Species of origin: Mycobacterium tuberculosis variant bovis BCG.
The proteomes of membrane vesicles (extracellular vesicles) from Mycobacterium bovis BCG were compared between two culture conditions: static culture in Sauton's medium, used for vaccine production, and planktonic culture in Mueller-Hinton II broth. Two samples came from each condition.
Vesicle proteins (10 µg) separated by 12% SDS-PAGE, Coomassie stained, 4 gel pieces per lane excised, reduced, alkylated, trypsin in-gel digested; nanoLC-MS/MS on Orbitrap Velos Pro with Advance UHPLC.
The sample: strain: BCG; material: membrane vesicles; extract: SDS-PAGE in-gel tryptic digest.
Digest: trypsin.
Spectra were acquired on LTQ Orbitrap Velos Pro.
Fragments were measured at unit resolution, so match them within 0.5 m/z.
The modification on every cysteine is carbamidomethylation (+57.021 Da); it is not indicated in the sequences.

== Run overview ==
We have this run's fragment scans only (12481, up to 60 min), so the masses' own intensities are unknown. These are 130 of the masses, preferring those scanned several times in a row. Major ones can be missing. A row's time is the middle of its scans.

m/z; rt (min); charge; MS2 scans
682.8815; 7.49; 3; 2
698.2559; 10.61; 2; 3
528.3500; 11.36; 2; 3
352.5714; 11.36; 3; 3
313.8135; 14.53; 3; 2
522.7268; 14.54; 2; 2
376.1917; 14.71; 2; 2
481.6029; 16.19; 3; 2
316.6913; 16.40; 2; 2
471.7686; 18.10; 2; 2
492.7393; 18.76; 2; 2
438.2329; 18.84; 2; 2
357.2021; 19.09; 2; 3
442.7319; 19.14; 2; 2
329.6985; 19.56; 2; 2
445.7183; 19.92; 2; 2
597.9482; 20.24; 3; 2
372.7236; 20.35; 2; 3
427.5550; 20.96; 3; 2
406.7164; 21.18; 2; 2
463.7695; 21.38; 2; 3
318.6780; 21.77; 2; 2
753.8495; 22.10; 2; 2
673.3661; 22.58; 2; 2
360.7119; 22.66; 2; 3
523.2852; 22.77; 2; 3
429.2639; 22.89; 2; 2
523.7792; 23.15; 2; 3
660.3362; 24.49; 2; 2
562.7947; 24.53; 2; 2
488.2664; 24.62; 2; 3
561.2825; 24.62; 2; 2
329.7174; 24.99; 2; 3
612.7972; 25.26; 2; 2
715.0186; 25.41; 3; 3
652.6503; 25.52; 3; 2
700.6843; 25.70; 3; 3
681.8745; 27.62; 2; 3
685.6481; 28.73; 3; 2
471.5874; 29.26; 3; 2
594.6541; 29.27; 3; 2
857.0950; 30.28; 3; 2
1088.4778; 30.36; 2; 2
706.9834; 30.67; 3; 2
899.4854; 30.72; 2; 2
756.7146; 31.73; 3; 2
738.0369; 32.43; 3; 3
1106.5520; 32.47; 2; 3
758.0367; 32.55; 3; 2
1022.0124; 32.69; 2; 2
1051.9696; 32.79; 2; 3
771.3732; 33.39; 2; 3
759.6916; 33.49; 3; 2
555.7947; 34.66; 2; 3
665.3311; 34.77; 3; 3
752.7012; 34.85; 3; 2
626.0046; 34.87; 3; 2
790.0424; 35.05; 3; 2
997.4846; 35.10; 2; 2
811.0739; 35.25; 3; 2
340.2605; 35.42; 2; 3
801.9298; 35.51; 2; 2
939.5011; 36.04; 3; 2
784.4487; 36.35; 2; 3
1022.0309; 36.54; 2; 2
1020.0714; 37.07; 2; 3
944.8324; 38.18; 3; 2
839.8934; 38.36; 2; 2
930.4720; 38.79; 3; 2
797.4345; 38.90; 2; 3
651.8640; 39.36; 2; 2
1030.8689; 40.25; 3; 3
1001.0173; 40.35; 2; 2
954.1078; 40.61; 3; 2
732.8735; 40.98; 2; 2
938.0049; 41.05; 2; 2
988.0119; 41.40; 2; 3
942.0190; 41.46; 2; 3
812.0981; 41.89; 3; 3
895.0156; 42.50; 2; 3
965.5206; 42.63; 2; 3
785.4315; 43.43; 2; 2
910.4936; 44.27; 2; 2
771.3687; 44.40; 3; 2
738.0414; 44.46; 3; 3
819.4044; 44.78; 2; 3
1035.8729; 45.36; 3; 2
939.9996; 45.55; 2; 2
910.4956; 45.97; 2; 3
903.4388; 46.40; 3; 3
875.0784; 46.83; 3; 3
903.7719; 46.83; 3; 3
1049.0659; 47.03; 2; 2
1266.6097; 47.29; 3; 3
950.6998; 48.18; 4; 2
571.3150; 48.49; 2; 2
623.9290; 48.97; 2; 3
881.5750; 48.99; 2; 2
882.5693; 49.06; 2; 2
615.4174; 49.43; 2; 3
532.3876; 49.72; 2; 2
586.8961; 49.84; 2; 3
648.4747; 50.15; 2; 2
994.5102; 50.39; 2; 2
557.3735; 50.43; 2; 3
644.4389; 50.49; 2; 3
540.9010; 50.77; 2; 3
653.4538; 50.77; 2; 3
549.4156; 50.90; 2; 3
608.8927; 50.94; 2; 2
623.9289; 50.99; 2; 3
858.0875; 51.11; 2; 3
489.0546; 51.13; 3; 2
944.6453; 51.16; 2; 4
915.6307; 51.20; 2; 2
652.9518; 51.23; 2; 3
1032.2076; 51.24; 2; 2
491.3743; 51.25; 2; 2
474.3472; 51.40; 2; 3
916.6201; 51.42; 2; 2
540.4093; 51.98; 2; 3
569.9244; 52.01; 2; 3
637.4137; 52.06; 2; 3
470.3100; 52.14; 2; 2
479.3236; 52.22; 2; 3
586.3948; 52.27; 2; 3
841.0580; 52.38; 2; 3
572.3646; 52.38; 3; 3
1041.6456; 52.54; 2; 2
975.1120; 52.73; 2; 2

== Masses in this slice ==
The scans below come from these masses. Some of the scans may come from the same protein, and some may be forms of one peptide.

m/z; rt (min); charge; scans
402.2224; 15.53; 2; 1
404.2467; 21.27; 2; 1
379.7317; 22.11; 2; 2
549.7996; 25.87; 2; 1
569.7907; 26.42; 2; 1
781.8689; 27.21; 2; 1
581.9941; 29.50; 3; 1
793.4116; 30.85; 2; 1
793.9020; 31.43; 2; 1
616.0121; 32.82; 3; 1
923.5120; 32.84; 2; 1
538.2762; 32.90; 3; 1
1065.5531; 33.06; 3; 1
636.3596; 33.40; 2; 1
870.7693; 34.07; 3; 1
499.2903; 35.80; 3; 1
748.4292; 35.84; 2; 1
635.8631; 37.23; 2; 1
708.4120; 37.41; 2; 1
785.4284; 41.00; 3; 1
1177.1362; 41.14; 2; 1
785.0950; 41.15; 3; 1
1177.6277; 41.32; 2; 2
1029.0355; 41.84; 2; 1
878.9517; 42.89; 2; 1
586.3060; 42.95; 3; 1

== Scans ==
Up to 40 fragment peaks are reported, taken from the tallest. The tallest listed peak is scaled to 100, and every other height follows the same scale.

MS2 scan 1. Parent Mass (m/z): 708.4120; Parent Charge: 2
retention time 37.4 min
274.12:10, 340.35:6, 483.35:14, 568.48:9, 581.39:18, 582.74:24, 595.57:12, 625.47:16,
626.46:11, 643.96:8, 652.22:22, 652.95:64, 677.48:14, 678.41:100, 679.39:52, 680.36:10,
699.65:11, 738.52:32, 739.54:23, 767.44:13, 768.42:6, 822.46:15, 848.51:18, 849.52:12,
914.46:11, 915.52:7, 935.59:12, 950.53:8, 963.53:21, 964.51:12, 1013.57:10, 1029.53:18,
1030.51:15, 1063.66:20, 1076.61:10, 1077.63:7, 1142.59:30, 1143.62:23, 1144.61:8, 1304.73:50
What each peak is:
y_2 +VR: 274.12
y_5 +YEL: 679.39
y_5²⁺: 340.35
y_10²⁺: 652.22
b_5: 581.39
b_8 +RYE: 1029.53
b_9 +L: 1142.59
y_7-H2O: 914.46
y_8-H2O: 1013.57
prec-H2O²⁺: 699.65
y_5+i: 680.36
b_9+i: 1143.62
Best match: IDRVPRYELVR (likely)

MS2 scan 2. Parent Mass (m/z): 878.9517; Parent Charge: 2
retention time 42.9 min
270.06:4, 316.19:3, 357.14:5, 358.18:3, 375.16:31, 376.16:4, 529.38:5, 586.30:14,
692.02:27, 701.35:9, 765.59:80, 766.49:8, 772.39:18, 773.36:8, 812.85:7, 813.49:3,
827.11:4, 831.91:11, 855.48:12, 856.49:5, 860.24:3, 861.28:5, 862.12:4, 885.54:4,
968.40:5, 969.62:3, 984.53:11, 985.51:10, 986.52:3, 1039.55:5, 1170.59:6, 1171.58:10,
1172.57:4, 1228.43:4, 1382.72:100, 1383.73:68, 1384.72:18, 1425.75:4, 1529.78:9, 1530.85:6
What each peak is:
y_4: 529.38
y_5 +G: 586.30
y_6 +D: 701.35
y_7 +A: 772.39
y_8 +I: 885.54
y_9 +V: 984.53
y_10 +W: 1170.59
y_12 +PD: 1382.72
y_12²⁺: 692.02
y_13 +F: 1529.78
y_13²⁺: 765.59
b_3 +NLF: 375.16
b_6 +PDW: 773.36
b_10: 1171.58
b_3-H2O: 357.14
b_7-NH3: 855.48
b_8-NH3: 968.40
b_9-NH3: 1039.55
b_3+i: 376.16
b_7-NH3+i: 856.49
b_10+i: 1172.57
y_12+i: 1383.73
y_13+i: 1530.85
Best match: NLFPDWVIADGPWVK (confident)

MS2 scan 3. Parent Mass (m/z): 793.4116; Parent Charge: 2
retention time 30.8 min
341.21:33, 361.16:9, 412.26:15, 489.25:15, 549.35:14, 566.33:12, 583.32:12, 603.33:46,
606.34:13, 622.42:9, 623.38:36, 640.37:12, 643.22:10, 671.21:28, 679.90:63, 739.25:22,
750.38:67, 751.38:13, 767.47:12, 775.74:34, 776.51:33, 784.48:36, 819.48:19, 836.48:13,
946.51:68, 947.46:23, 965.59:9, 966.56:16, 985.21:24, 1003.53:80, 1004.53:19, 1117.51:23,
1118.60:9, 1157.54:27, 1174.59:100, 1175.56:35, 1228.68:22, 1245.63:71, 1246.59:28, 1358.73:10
What each peak is:
y_3 +GER: 361.16
y_4 +Q: 489.25
y_5 +N: 603.33
y_6 +F: 750.38
y_8 +PV: 946.51
y_9 +G: 1003.53
y_10 +N: 1117.51
y_11 +G: 1174.59
y_12 +A: 1245.63
y_13 +L: 1358.73
y_13²⁺: 679.90
b_3 +NLL: 341.21
b_4 +A: 412.26
b_6 +GN: 583.32
b_7 +G: 640.37
b_9 +PV: 836.48
y_11-NH3: 1157.54
y_12-NH3: 1228.68
b_6-NH3: 566.33
b_7-H2O: 622.42
b_9-NH3: 819.48
b_10-H2O: 965.59
b_10-NH3: 966.56
y_12²⁺ or b_7-NH3: 623.38
prec-H2O²⁺: 784.48
y_6+i: 751.38
y_8+i: 947.46
y_9+i: 1004.53
y_10+i: 1118.60
y_11+i: 1175.56
y_12+i: 1246.59
Best match: NLLAGNGPVFNQGER (confident)

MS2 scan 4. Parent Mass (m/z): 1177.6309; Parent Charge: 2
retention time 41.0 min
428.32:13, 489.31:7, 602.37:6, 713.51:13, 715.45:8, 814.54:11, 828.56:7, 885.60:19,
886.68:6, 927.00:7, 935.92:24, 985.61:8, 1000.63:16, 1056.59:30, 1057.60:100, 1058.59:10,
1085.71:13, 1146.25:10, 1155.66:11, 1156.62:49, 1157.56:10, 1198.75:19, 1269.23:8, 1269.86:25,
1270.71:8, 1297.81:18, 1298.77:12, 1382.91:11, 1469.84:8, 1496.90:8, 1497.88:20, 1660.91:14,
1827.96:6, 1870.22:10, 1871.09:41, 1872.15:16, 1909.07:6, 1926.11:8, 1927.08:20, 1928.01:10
What each peak is:
y_4: 428.32
y_7 +GEV: 713.51
y_8 +D: 828.56
y_9 +G: 885.60
y_10 +N(deam): 1000.63
y_11 +G: 1057.60
y_12 +V: 1156.62
y_14 +II: 1382.91
y_15 +D: 1497.88
y_16 +Y: 1660.91
y_18 +PI: 1871.09
y_19²⁺ +V: 985.61
b_10: 1085.71
b_11 +I: 1198.75
b_12 +V: 1297.81
b_14 +GN(deam): 1469.84
b_18: 1827.96
b_19 +V: 1927.08
y_18-H2O²⁺: 927.00
b_19-H2O: 1909.07
y_13 or a_12: 1269.86
y_9+i: 886.68
y_11+i: 1058.59
y_12+i: 1157.56
b_12+i: 1298.77
y_18+i: 1872.15
b_19+i: 1928.01
Best match: LVGDVPIYDIIVGN(deam)GDGEVPLAK (confident)

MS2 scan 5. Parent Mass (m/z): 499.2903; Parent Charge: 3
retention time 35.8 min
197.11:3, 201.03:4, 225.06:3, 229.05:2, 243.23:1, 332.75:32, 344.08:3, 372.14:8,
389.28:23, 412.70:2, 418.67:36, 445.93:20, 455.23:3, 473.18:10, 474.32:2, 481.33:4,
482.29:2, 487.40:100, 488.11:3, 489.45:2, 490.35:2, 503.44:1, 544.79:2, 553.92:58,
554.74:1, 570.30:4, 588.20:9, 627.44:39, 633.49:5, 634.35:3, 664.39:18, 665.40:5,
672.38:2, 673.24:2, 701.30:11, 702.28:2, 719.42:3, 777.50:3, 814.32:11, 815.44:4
What each peak is:
y_6: 664.39
y_6²⁺: 332.75
y_7 +L: 777.50
y_7²⁺: 389.28
y_8²⁺ +I: 445.93
y_10²⁺ +TD: 553.92
y_11²⁺ +F: 627.44
y_11³⁺: 418.67
b_6: 719.42
b_2-H2O: 225.06
b_3-H2O: 372.14
b_4-H2O: 473.18
b_5-H2O: 588.20
b_6-H2O: 701.30
b_7-H2O: 814.32
b_4-H2O+i: 474.32
y_6+i: 665.40
b_6-H2O+i: 702.28
b_7-H2O+i: 815.44
Best match: ELFTDILPAHIVK (confident)

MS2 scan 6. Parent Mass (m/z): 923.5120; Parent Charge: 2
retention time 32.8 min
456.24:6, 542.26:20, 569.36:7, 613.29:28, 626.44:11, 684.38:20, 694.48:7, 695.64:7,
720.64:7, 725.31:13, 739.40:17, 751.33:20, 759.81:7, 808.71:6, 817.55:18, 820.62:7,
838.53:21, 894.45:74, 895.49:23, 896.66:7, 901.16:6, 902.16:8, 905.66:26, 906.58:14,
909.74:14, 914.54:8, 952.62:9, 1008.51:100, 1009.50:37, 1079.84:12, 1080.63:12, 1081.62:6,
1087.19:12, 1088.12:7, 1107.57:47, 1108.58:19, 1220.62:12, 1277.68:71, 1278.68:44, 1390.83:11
What each peak is:
y_4: 542.26
y_5 +A: 613.29
y_6 +A: 684.38
y_8 +PL: 894.45
y_9 +N: 1008.51
y_10 +V: 1107.57
y_11 +L: 1220.62
y_12 +G: 1277.68
y_13 +I: 1390.83
y_14²⁺ +Q: 759.81
y_15²⁺ +D: 817.55
b_4: 456.24
b_5 +I: 569.36
b_6 +G: 626.44
b_7 +L: 739.40
b_8 +V: 838.53
b_9 +N: 952.62
b_8-H2O: 820.62
prec-H2O²⁺: 914.54
y_8+i: 895.49
y_9+i: 1009.50
y_10+i: 1108.58
y_12+i: 1278.68
Best match: VIDQIGLVNPLAAHTER (confident)

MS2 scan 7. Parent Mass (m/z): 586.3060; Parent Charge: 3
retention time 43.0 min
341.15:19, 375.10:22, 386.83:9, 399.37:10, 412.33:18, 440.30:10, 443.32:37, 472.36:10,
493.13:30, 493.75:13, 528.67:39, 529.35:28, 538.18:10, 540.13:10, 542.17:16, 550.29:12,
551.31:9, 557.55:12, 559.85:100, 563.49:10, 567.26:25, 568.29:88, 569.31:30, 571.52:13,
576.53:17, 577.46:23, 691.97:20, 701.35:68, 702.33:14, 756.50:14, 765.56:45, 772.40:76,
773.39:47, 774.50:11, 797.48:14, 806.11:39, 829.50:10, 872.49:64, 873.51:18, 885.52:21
The same neutral mass as scan 2, in a different charge state and at about the same time. The peaks in common include scan 2's b_3, y_4, y_6, y_7, y_8, y_12²⁺ and y_13²⁺.
What each peak is:
y_4: 529.35
y_6 +DG: 701.35
y_7 +A: 772.40
y_7²⁺: 386.83
y_8 +I: 885.52
y_8²⁺: 443.32
y_12²⁺: 691.97
y_13²⁺ +F: 765.56
b_3 +NLF: 375.10
b_4 +P: 472.36
b_7 +DWV: 872.49
b_8²⁺ +I: 493.75
b_9²⁺ +A: 528.67
b_14²⁺: 806.11
y_5-H2O: 568.29
b_13²⁺ or y_13-H2O²⁺: 756.50
y_5-H2O+i: 569.31
y_6+i: 702.33
b_7+i: 873.51
Best match: NLFPDWVIADGPWVK (confident)

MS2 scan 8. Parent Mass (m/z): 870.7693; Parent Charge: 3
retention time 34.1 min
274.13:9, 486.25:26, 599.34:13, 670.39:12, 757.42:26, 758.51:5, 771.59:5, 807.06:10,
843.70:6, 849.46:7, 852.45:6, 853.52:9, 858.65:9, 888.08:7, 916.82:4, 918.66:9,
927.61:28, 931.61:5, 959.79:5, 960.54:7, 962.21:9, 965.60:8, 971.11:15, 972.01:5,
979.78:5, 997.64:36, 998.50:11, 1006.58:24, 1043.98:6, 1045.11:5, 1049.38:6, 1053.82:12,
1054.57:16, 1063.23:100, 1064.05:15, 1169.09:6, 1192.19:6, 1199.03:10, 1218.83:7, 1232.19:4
What each peak is:
y_2 +VR: 274.13
y_4 +PD: 486.25
y_5 +I: 599.34
y_6 +A: 670.39
y_7 +S: 757.42
b_17²⁺: 807.06
b_19²⁺ +QL: 927.61
b_20²⁺ +S: 971.11
b_21²⁺ +A: 1006.58
b_22²⁺ +I: 1063.23
b_24²⁺ +PD: 1169.09
b_25²⁺ +V: 1218.83
y_8-H2O: 852.45
y_8-NH3: 853.52
b_19-H2O²⁺: 918.66
b_21-H2O²⁺: 997.64
b_20-H2O²⁺ or y_19²⁺: 962.21
y_7+i: 758.51
Best match: N(deam)GDTQVAQVHGGSAAFAQLSAIPDVR (likely); NGDTQ(deam)VAQVHGGSAAFAQLSAIPDVR (unlikely)

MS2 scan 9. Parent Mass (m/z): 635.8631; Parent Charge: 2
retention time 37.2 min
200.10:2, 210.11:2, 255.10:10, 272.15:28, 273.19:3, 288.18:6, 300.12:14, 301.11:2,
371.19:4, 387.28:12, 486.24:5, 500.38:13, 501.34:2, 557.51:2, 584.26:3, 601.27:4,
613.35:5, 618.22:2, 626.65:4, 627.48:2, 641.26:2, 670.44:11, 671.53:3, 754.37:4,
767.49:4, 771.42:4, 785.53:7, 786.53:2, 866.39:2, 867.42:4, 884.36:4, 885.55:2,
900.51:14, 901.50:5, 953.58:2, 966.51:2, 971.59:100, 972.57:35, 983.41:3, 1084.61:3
What each peak is:
y_2 +LR: 288.18
y_3 +V: 387.28
y_4 +I: 500.38
y_5 +L: 613.35
y_6 +G: 670.44
y_7 +D: 785.53
y_8 +D: 900.51
y_9 +A: 971.59
y_10 +I: 1084.61
b_2 +WI: 300.12
b_3 +A: 371.19
b_4 +D: 486.24
b_5 +D: 601.27
b_7 +GL: 771.42
b_8 +I: 884.36
b_9 +V: 983.41
y_7-H2O: 767.49
y_9-H2O: 953.58
b_5-NH3: 584.26
b_6-NH3: 641.26
b_7-NH3: 754.37
b_8-H2O: 866.39
b_8-NH3: 867.42
a_2: 272.15
y_4+i: 501.34
y_6+i: 671.53
y_7+i: 786.53
b_8+i: 885.55
y_8+i: 901.50
y_9+i: 972.57
Best match: WIADDGLIVLR (confident)

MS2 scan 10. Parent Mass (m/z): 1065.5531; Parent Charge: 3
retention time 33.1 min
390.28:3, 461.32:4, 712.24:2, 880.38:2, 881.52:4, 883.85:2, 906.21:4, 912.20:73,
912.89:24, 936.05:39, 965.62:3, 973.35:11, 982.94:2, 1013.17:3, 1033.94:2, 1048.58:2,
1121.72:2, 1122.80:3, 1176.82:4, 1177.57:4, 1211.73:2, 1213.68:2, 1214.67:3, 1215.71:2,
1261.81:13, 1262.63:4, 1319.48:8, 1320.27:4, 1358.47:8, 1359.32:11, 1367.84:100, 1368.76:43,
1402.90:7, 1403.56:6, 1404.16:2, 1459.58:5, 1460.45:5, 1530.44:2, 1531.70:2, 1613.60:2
What each peak is: no assignments
Best match: no confident match

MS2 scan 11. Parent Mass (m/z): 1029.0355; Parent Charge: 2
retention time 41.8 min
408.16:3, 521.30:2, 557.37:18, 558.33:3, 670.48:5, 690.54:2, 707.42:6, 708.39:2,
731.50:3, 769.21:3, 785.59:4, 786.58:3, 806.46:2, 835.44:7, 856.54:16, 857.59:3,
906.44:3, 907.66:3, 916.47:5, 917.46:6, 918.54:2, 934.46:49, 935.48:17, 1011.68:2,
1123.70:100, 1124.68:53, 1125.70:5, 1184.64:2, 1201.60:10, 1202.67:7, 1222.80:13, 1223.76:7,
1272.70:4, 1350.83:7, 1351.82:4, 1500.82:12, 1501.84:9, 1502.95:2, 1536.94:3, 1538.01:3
What each peak is:
y_5: 557.37
y_6 +I: 670.48
y_7 +D: 785.59
y_8 +A: 856.54
y_11 +PGI: 1123.70
y_12 +V: 1222.80
y_13 +Q: 1350.83
y_14 +W: 1536.94
y_14²⁺: 769.21
b_3 +DEY: 408.16
b_4 +L: 521.30
b_5 +W: 707.42
b_6 +Q: 835.44
b_7 +V: 934.46
b_10 +PGI: 1201.60
b_11 +A: 1272.70
b_13 +DI: 1500.82
b_7-H2O: 916.47
b_7-NH3: 917.46
b_10-NH3: 1184.64
a_7: 906.44
y_5+i: 558.33
b_5+i: 708.39
y_8+i: 857.59
b_7-NH3+i: 918.54
b_7+i: 935.48
y_11+i: 1124.68
b_10+i: 1202.67
y_12+i: 1223.76
y_13+i: 1351.82
b_13+i: 1501.84
Best match: DEYLWQVPGIADIPATLR (confident)

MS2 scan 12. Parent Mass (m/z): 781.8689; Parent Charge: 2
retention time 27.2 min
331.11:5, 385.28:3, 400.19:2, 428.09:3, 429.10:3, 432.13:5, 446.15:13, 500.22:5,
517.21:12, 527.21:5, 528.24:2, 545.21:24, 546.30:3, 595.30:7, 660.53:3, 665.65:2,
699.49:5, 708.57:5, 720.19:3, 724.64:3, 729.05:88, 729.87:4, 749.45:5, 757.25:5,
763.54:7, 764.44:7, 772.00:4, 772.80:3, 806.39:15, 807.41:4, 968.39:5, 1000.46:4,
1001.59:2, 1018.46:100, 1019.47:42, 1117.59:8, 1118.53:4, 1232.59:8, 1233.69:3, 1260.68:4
What each peak is:
y_5: 595.30
y_7 +PG: 749.45
y_8 +G: 806.39
y_10 +PD: 1018.46
y_11 +V: 1117.59
y_12 +D: 1232.59
b_3 +CGL: 331.11
b_4 +D: 446.15
b_5 +V: 545.21
b_7 +PD: 757.25
b_10 +GPG: 968.39
y_10-H2O: 1000.46
b_4-H2O: 428.09
b_5-H2O: 527.21
a_5: 517.21
b_5+i: 546.30
y_8+i: 807.41
y_10-H2O+i: 1001.59
y_10+i: 1019.47
y_11+i: 1118.53
y_12+i: 1233.69
Best match: CGLDVPDGPGPPPRE (confident)

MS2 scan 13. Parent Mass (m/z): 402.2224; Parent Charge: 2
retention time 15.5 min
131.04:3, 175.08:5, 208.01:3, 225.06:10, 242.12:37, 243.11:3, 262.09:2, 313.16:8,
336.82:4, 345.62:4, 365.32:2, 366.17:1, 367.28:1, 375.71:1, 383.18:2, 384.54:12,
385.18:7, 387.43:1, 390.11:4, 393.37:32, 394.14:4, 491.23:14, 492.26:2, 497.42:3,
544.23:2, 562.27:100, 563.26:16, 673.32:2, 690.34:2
What each peak is:
y_1 +R: 175.08
y_2 +S: 262.09
y_3 +Q: 390.11
y_4 +T: 491.23
y_5 +A: 562.27
y_6 +Q: 690.34
y_6²⁺: 345.62
b_2 +LQ: 242.12
b_3 +A: 313.16
y_5-H2O: 544.23
y_6-NH3: 673.32
b_2-NH3: 225.06
prec-H2O²⁺: 393.37
y_4+i: 492.26
y_5+i: 563.26
Best match: LQATQSR (confident)

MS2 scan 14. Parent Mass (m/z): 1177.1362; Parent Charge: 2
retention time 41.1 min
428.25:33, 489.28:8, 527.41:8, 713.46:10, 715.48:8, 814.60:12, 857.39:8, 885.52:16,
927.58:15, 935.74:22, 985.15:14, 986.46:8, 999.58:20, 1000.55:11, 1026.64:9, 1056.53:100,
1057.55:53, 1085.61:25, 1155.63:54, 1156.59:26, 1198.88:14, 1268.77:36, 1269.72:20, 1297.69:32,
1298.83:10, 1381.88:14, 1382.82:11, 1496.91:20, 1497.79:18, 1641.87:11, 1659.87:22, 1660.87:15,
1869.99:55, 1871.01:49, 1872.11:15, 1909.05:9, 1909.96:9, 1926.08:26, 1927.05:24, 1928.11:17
Against scan 4, the neutral mass is about 0.99 Da lighter. Recurring here: that scan's b_10, b_11, b_12, y_4, y_7, y_9 and y_19²⁺.
What each peak is:
y_4: 428.25
y_5 +V: 527.41
y_7 +GE: 713.46
y_9 +GD: 885.52
y_10 +N: 999.58
y_11 +G: 1056.53
y_12 +V: 1155.63
y_13 +I: 1268.77
y_14 +I: 1381.88
y_15 +D: 1496.91
y_16 +Y: 1659.87
y_18 +PI: 1869.99
y_18²⁺: 935.74
y_19²⁺ +V: 985.15
b_8: 857.39
b_10 +DI: 1085.61
b_11 +I: 1198.88
b_12 +V: 1297.69
b_19: 1926.08
y_16-H2O: 1641.87
b_19-NH3: 1909.05
y_10+i: 1000.55
y_11+i: 1057.55
y_12+i: 1156.59
y_13+i: 1269.72
b_12+i: 1298.83
y_14+i: 1382.82
y_15+i: 1497.79
y_16+i: 1660.87
y_18+i: 1871.01
b_19-NH3+i: 1909.96
b_19+i: 1927.05
Best match: LVGDVPIYDIIVGNGDGEVPLAK (confident)

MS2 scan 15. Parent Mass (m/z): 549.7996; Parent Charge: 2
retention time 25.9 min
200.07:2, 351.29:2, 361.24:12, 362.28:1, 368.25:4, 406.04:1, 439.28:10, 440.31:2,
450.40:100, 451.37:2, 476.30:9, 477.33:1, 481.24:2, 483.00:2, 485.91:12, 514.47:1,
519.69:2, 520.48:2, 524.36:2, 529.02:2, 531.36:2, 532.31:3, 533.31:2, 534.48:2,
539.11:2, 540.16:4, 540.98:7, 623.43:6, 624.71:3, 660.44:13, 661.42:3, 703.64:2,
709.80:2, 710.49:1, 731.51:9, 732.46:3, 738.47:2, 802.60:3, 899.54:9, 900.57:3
What each peak is:
y_3 +SVR: 361.24
y_4 +D: 476.30
y_6 +LA: 660.44
y_7 +A: 731.51
y_8 +A: 802.60
y_9 +P: 899.54
y_9²⁺: 450.40
y_10²⁺ +A: 485.91
b_5: 368.25
b_6 +A: 439.28
b_8 +LA: 623.43
b_9 +D: 738.47
b_7-H2O: 534.48
a_7: 524.36
prec-H2O²⁺: 540.98
y_3+i: 362.28
b_6+i: 440.31
y_4+i: 477.33
y_6+i: 661.42
y_7+i: 732.46
y_9+i: 900.57
Best match: AGAPAALADSVR (confident)

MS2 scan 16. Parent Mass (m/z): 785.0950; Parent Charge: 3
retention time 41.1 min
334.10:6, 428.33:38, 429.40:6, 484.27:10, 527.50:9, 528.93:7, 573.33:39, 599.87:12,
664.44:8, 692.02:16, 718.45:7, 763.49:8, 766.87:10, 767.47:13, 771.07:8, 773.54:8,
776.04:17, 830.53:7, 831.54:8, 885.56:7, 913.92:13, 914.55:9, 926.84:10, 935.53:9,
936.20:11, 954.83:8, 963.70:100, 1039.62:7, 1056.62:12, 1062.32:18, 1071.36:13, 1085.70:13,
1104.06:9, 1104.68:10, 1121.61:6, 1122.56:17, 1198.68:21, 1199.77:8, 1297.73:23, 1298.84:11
The same neutral mass as scan 14, in a different charge state and at about the same time. The peaks in common include scan 14's b_10, b_11, b_12, y_4, y_5, y_9, y_11 and y_18²⁺.
What each peak is:
y_4: 428.33
y_5 +V: 527.50
y_9: 885.56
y_11 +GN: 1056.62
y_11²⁺: 528.93
y_16²⁺: 830.53
y_18²⁺ +PI: 935.53
y_21²⁺ +GDV: 1071.36
b_5: 484.27
b_10: 1085.70
b_11 +I: 1198.68
b_11²⁺: 599.87
b_12 +V: 1297.73
b_15²⁺ +GNG: 763.49
b_18²⁺ +DGE: 913.92
b_19²⁺ +V: 963.70
b_22²⁺ +PLA: 1104.06
y_11-NH3: 1039.62
y_21-H2O²⁺: 1062.32
b_19-H2O²⁺: 954.83
y_4+i: 429.40
b_11+i: 1199.77
b_12+i: 1298.84
Best match: LVGDVPIYDIIVGNGDGEVPLAK (probable)

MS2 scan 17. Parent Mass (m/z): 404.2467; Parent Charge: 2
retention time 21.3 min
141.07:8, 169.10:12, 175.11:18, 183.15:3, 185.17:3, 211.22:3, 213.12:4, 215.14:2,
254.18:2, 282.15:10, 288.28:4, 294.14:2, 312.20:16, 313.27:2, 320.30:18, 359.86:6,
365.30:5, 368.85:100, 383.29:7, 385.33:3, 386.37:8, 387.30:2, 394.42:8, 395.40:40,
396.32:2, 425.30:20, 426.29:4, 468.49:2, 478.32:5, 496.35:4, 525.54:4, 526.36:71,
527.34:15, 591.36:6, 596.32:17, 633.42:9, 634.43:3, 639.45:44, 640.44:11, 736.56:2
What each peak is:
y_1 +R: 175.11
y_2 +H: 312.20
y_3 +L: 425.30
y_4 +T: 526.36
y_5 +I: 639.45
y_5²⁺: 320.30
y_6 +P: 736.56
y_6²⁺: 368.85
b_2 +AP: 169.10
b_3 +I: 282.15
b_4 +T: 383.29
b_5 +L: 496.35
b_6 +H: 633.42
y_2-H2O: 294.14
b_4-H2O: 365.30
b_5-H2O: 478.32
a_2: 141.07
a_3: 254.18
prec-H2O²⁺: 395.40
y_3+i: 426.29
y_4+i: 527.34
b_6+i: 634.43
y_5+i: 640.44
Best match: APITLHR (confident)

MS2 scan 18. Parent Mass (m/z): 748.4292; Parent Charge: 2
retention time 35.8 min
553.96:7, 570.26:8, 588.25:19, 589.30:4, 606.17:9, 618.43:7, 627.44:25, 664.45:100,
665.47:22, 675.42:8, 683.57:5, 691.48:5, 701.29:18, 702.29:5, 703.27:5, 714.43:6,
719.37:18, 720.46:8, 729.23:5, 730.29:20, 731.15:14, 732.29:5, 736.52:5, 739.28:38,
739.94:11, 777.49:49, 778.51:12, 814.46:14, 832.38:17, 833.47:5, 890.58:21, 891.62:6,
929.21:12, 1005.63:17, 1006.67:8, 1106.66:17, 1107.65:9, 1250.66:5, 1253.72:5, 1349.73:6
The same neutral mass as scan 5, in a different charge state and at about the same time. Shared peaks include that scan's b_6, y_6, y_7, y_10²⁺ and y_11²⁺.
What each peak is:
y_6: 664.45
y_7 +L: 777.49
y_8 +I: 890.58
y_9 +D: 1005.63
y_10 +T: 1106.66
y_10²⁺: 553.96
y_11 +F: 1253.72
y_11²⁺: 627.44
b_5: 606.17
b_6 +I: 719.37
b_7 +L: 832.38
b_11: 1250.66
y_11-H2O²⁺: 618.43
b_5-H2O: 588.25
b_6-H2O: 701.29
b_7-H2O: 814.46
prec-H2O²⁺: 739.28
y_6+i: 665.47
b_6-H2O+i: 702.29
b_6+i: 720.46
y_7+i: 778.51
b_7+i: 833.47
y_8+i: 891.62
y_9+i: 1006.67
y_10+i: 1107.65
Best match: ELFTDILPAHIVK (confident)

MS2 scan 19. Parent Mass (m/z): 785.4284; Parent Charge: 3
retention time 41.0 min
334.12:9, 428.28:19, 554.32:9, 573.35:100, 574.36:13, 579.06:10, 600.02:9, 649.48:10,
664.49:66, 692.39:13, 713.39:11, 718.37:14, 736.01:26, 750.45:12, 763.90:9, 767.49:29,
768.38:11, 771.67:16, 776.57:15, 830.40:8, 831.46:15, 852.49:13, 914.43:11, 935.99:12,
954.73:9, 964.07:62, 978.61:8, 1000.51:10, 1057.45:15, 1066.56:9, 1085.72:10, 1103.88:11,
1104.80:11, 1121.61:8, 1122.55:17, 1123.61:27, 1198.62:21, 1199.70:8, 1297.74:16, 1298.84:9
The same neutral mass as scan 4, in a different charge state and at about the same time. The peaks in common include that scan's b_11, b_12, y_4, y_7, y_10 and y_11.
What each peak is:
y_4: 428.28
y_7 +GEV: 713.39
y_10 +N(deam)GD: 1000.51
y_11 +G: 1057.45
y_12²⁺ +V: 579.06
y_18²⁺: 935.99
b_11: 1198.62
b_11²⁺: 600.02
b_12 +V: 1297.74
b_12²⁺: 649.48
b_15²⁺ +GN(deam)G: 763.90
b_18²⁺ +DGE: 914.43
b_19²⁺ +V: 964.07
b_22²⁺ +PLA: 1104.80
b_11+i: 1199.70
b_12+i: 1298.84
Best match: LVGDVPIYDIIVGN(deam)GDGEVPLAK (probable)

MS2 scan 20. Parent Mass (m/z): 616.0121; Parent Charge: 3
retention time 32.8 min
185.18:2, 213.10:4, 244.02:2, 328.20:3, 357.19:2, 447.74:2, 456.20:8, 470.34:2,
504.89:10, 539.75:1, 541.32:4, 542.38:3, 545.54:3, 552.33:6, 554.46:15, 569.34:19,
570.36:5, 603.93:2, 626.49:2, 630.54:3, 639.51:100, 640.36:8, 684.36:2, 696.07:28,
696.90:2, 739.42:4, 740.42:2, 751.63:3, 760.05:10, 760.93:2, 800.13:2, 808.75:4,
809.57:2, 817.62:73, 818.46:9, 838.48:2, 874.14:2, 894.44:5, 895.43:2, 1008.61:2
The same neutral mass as scan 6, in a different charge state and at about the same time. Shared peaks include scan 6's b_5, b_7, b_8, y_6, y_8, y_9, y_14²⁺ and y_15²⁺.
What each peak is:
y_6: 684.36
y_8 +PL: 894.44
y_9 +N: 1008.61
y_9²⁺: 504.89
y_10²⁺ +V: 554.46
y_12²⁺ +GL: 639.51
y_13²⁺ +I: 696.07
y_14²⁺ +Q: 760.05
y_15²⁺ +D: 817.62
y_16²⁺ +I: 874.14
b_2 +VI: 213.10
b_3 +D: 328.20
b_4 +Q: 456.20
b_5 +I: 569.34
b_7 +GL: 739.42
b_8 +V: 838.48
b_5-NH3: 552.33
a_2: 185.18
a_5: 541.32
b_5+i: 570.36
b_7+i: 740.42
y_8+i: 895.43
Best match: VIDQIGLVNPLAAHTER (confident)

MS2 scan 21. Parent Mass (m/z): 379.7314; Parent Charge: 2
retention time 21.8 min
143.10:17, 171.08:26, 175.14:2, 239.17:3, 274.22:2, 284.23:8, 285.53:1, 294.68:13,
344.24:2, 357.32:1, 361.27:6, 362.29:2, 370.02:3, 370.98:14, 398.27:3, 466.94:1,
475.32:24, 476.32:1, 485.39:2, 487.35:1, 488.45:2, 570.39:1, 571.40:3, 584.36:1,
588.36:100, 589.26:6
What each peak is:
y_1 +R: 175.14
y_2 +V: 274.22
y_3 +S: 361.27
y_4 +N: 475.32
y_5 +L: 588.36
y_5²⁺: 294.68
b_2 +AV: 171.08
b_3 +L: 284.23
b_4 +N: 398.27
b_6 +SV: 584.36
y_5-NH3: 571.40
a_2: 143.10
prec-H2O²⁺: 370.98
y_3+i: 362.29
y_4+i: 476.32
y_5+i: 589.26
Best match: AVLNSVR (confident)

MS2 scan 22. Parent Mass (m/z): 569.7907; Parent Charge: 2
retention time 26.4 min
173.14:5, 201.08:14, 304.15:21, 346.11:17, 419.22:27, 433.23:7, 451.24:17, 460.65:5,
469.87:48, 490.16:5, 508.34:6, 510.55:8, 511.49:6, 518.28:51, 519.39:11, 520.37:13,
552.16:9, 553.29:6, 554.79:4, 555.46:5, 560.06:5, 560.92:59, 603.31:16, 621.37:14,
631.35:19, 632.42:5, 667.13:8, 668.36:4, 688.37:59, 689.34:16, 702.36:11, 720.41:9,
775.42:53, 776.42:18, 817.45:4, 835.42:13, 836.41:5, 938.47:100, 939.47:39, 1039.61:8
What each peak is:
y_2 +ER: 304.15
y_3 +D: 419.22
y_4 +V: 518.28
y_5 +I: 631.35
y_6 +G: 688.37
y_7 +S: 775.42
y_8 +Y: 938.47
y_8²⁺: 469.87
y_9 +T: 1039.61
y_9²⁺: 520.37
b_2 +VT: 201.08
b_4 +YS: 451.24
b_5 +G: 508.34
b_6 +I: 621.37
b_7 +V: 720.41
b_8 +D: 835.42
y_8-H2O²⁺: 460.65
b_3-H2O: 346.11
b_4-H2O: 433.23
b_5-H2O: 490.16
b_6-H2O: 603.31
b_7-H2O: 702.36
b_8-H2O: 817.45
a_2: 173.14
prec-H2O²⁺: 560.92
y_4+i: 519.39
y_5+i: 632.42
y_6+i: 689.34
y_7+i: 776.42
b_8+i: 836.41
y_8+i: 939.47
Best match: VTYSGIVDER (confident)

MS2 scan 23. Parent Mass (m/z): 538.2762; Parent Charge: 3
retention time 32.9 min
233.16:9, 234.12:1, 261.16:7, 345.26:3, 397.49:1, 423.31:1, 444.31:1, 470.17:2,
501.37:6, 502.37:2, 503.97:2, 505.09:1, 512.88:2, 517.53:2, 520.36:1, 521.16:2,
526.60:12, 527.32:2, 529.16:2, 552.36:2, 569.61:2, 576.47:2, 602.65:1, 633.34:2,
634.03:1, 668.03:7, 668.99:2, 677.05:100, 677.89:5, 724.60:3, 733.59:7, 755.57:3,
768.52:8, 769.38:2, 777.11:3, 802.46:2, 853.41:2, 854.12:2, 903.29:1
What each peak is:
y_8²⁺: 526.60
y_9²⁺ +V: 576.47
y_11²⁺ +SN: 677.05
y_12²⁺ +L: 733.59
b_2 +FL: 261.16
y_11-H2O²⁺: 668.03
y_12-H2O²⁺: 724.60
a_2: 233.16
Best match: FLSNVLHSYEFTR (confident)

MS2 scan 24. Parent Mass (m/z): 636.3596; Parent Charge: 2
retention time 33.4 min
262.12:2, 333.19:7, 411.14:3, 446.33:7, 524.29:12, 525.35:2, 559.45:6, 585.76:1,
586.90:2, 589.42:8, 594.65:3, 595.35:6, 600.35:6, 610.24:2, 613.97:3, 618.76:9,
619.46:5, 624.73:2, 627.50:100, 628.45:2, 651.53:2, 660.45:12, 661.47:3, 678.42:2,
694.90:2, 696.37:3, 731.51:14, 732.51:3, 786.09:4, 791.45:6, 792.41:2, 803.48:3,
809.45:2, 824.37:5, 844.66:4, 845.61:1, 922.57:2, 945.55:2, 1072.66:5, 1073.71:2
What each peak is:
y_3 +ASR: 333.19
y_4 +L: 446.33
y_5 +L: 559.45
y_6 +T: 660.45
y_7 +A: 731.51
y_8 +L: 844.66
y_11 +GGN: 1072.66
b_5-NH3: 411.14
b_6-NH3: 524.29
b_7-NH3: 595.35
b_8-NH3: 696.37
b_9-NH3: 809.45
b_10-NH3: 922.57
prec-H2O²⁺: 627.50
b_6-NH3+i: 525.35
y_6+i: 661.47
y_7+i: 732.51
y_8+i: 845.61
y_11+i: 1073.71
Best match: QAGGNLATLLASR (confident)

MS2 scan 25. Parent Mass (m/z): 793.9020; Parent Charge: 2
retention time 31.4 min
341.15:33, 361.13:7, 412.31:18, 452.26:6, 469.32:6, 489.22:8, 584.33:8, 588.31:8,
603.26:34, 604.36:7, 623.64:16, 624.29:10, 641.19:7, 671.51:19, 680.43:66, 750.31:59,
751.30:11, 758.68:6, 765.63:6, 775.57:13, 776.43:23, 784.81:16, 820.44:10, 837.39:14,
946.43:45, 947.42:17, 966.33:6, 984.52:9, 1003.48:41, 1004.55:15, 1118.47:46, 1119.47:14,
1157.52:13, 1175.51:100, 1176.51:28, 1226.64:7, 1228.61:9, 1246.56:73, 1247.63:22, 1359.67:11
Compared with scan 3, the neutral mass is about 0.98 Da heavier. Recurring here: scan 3's b_3, b_4, y_3, y_4, y_5, y_6, y_8 and y_9.
What each peak is:
y_3 +GER: 361.13
y_4 +Q: 489.22
y_5 +N: 603.26
y_6 +F: 750.31
y_8 +PV: 946.43
y_9 +G: 1003.48
y_10 +N(deam): 1118.47
y_11 +G: 1175.51
y_11²⁺: 588.31
y_12 +A: 1246.56
y_12²⁺: 623.64
y_13 +L: 1359.67
y_13²⁺: 680.43
b_3 +NLL: 341.15
b_4 +A: 412.31
b_5 +G: 469.32
b_6 +N(deam): 584.33
b_7 +G: 641.19
b_9 +PV: 837.39
b_10 +F: 984.52
b_12 +NQ: 1226.64
y_11-H2O: 1157.52
y_12-H2O: 1228.61
y_13-H2O²⁺: 671.51
b_5-NH3: 452.26
b_7-NH3: 624.29
b_9-NH3: 820.44
b_10-H2O: 966.33
prec-H2O²⁺: 784.81
y_5+i: 604.36
y_6+i: 751.30
y_8+i: 947.42
y_9+i: 1004.55
y_10+i: 1119.47
y_11+i: 1176.51
y_12+i: 1247.63
Best match: NLLAGN(deam)GPVFNQGER (confident)

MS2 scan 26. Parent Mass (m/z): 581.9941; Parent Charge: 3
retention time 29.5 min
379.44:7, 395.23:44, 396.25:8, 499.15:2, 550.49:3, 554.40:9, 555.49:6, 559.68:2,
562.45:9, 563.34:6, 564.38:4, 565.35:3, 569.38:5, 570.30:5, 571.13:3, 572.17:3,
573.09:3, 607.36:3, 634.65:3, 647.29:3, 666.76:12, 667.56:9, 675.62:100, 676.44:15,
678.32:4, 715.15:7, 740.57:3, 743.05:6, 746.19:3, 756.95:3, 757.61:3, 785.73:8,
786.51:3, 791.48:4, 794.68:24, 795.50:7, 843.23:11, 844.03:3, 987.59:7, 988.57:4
What each peak is:
y_3 +YGR: 395.23
y_5 +PD: 607.36
y_6 +A: 678.32
y_7 +L: 791.48
y_9 +PV: 987.59
y_13²⁺: 746.19
y_14²⁺ +P: 794.68
b_10²⁺: 569.38
b_12²⁺ +PD: 675.62
b_13²⁺ +Y: 756.95
b_6-NH3: 740.57
b_12-H2O²⁺ or b_12-NH3²⁺: 666.76
y_9+i: 988.57
Best match: RPSFLRPVLAPDYGR (confident)

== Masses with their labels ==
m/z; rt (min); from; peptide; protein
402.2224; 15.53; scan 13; LQATQSR; KanY protein (A0A045J8E2)
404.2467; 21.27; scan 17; APITLHR; aftB
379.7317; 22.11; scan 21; AVLNSVR; aftB
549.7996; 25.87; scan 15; AGAPAALADSVR; lpqW
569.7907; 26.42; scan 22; VTYSGIVDER; aftB
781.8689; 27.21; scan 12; CGLDVPDGPGPPPRE; aftB
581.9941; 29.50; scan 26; RPSFLRPVLAPDYGR; aftB
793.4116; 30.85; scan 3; NLLAGNGPVFNQGER; aftB
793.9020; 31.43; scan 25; NLLAGN(deam)GPVFNQGER; aftB
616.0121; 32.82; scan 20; VIDQIGLVNPLAAHTER; aftB
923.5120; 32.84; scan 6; VIDQIGLVNPLAAHTER; aftB
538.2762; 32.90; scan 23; FLSNVLHSYEFTR; aftB
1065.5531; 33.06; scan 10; not assigned; -
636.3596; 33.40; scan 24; QAGGNLATLLASR; lpqW
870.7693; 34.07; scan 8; N(deam)GDTQVAQVHGGSAAFAQLSAIPDVR (uncertain); lpqW, if the peptide is right
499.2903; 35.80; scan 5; ELFTDILPAHIVK; lpqW
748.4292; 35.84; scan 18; ELFTDILPAHIVK; lpqW
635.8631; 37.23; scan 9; WIADDGLIVLR; aftB
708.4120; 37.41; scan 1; IDRVPRYELVR (uncertain); aftB, if the peptide is right
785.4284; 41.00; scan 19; LVGDVPIYDIIVGN(deam)GDGEVPLAK; Rv2219
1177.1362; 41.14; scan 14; LVGDVPIYDIIVGNGDGEVPLAK; Rv2219
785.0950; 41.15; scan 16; LVGDVPIYDIIVGNGDGEVPLAK; Rv2219
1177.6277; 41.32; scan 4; LVGDVPIYDIIVGN(deam)GDGEVPLAK; Rv2219
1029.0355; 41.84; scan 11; DEYLWQVPGIADIPATLR; Integral membrane protein (Q8VKJ4)
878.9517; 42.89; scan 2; NLFPDWVIADGPWVK; aftB
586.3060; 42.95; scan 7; NLFPDWVIADGPWVK; aftB

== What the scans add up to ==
- Scans 2, 3, 6, 7, 9, 12, 17, 20, 21, 22, 23, 25 and 26: 10 peptides of Terminal beta-(1->2)-arabinofuranosyltransferase (aftB, O53582). These scans cover residues 26-36, 40-54, 286-300, 402-411, 504-520, 531-545, 573-599 and 613-627 of its 627 residues. Scan 1 may belong here too.
- Scans 5, 15, 18 and 24: 3 peptides of Probable monoacyl phosphatidylinositol tetramannoside-binding protein LpqW (lpqW, P9WGU7). These scans cover residues 192-204, 260-271 and 484-496 of its 635 residues. Scan 8 may belong here too.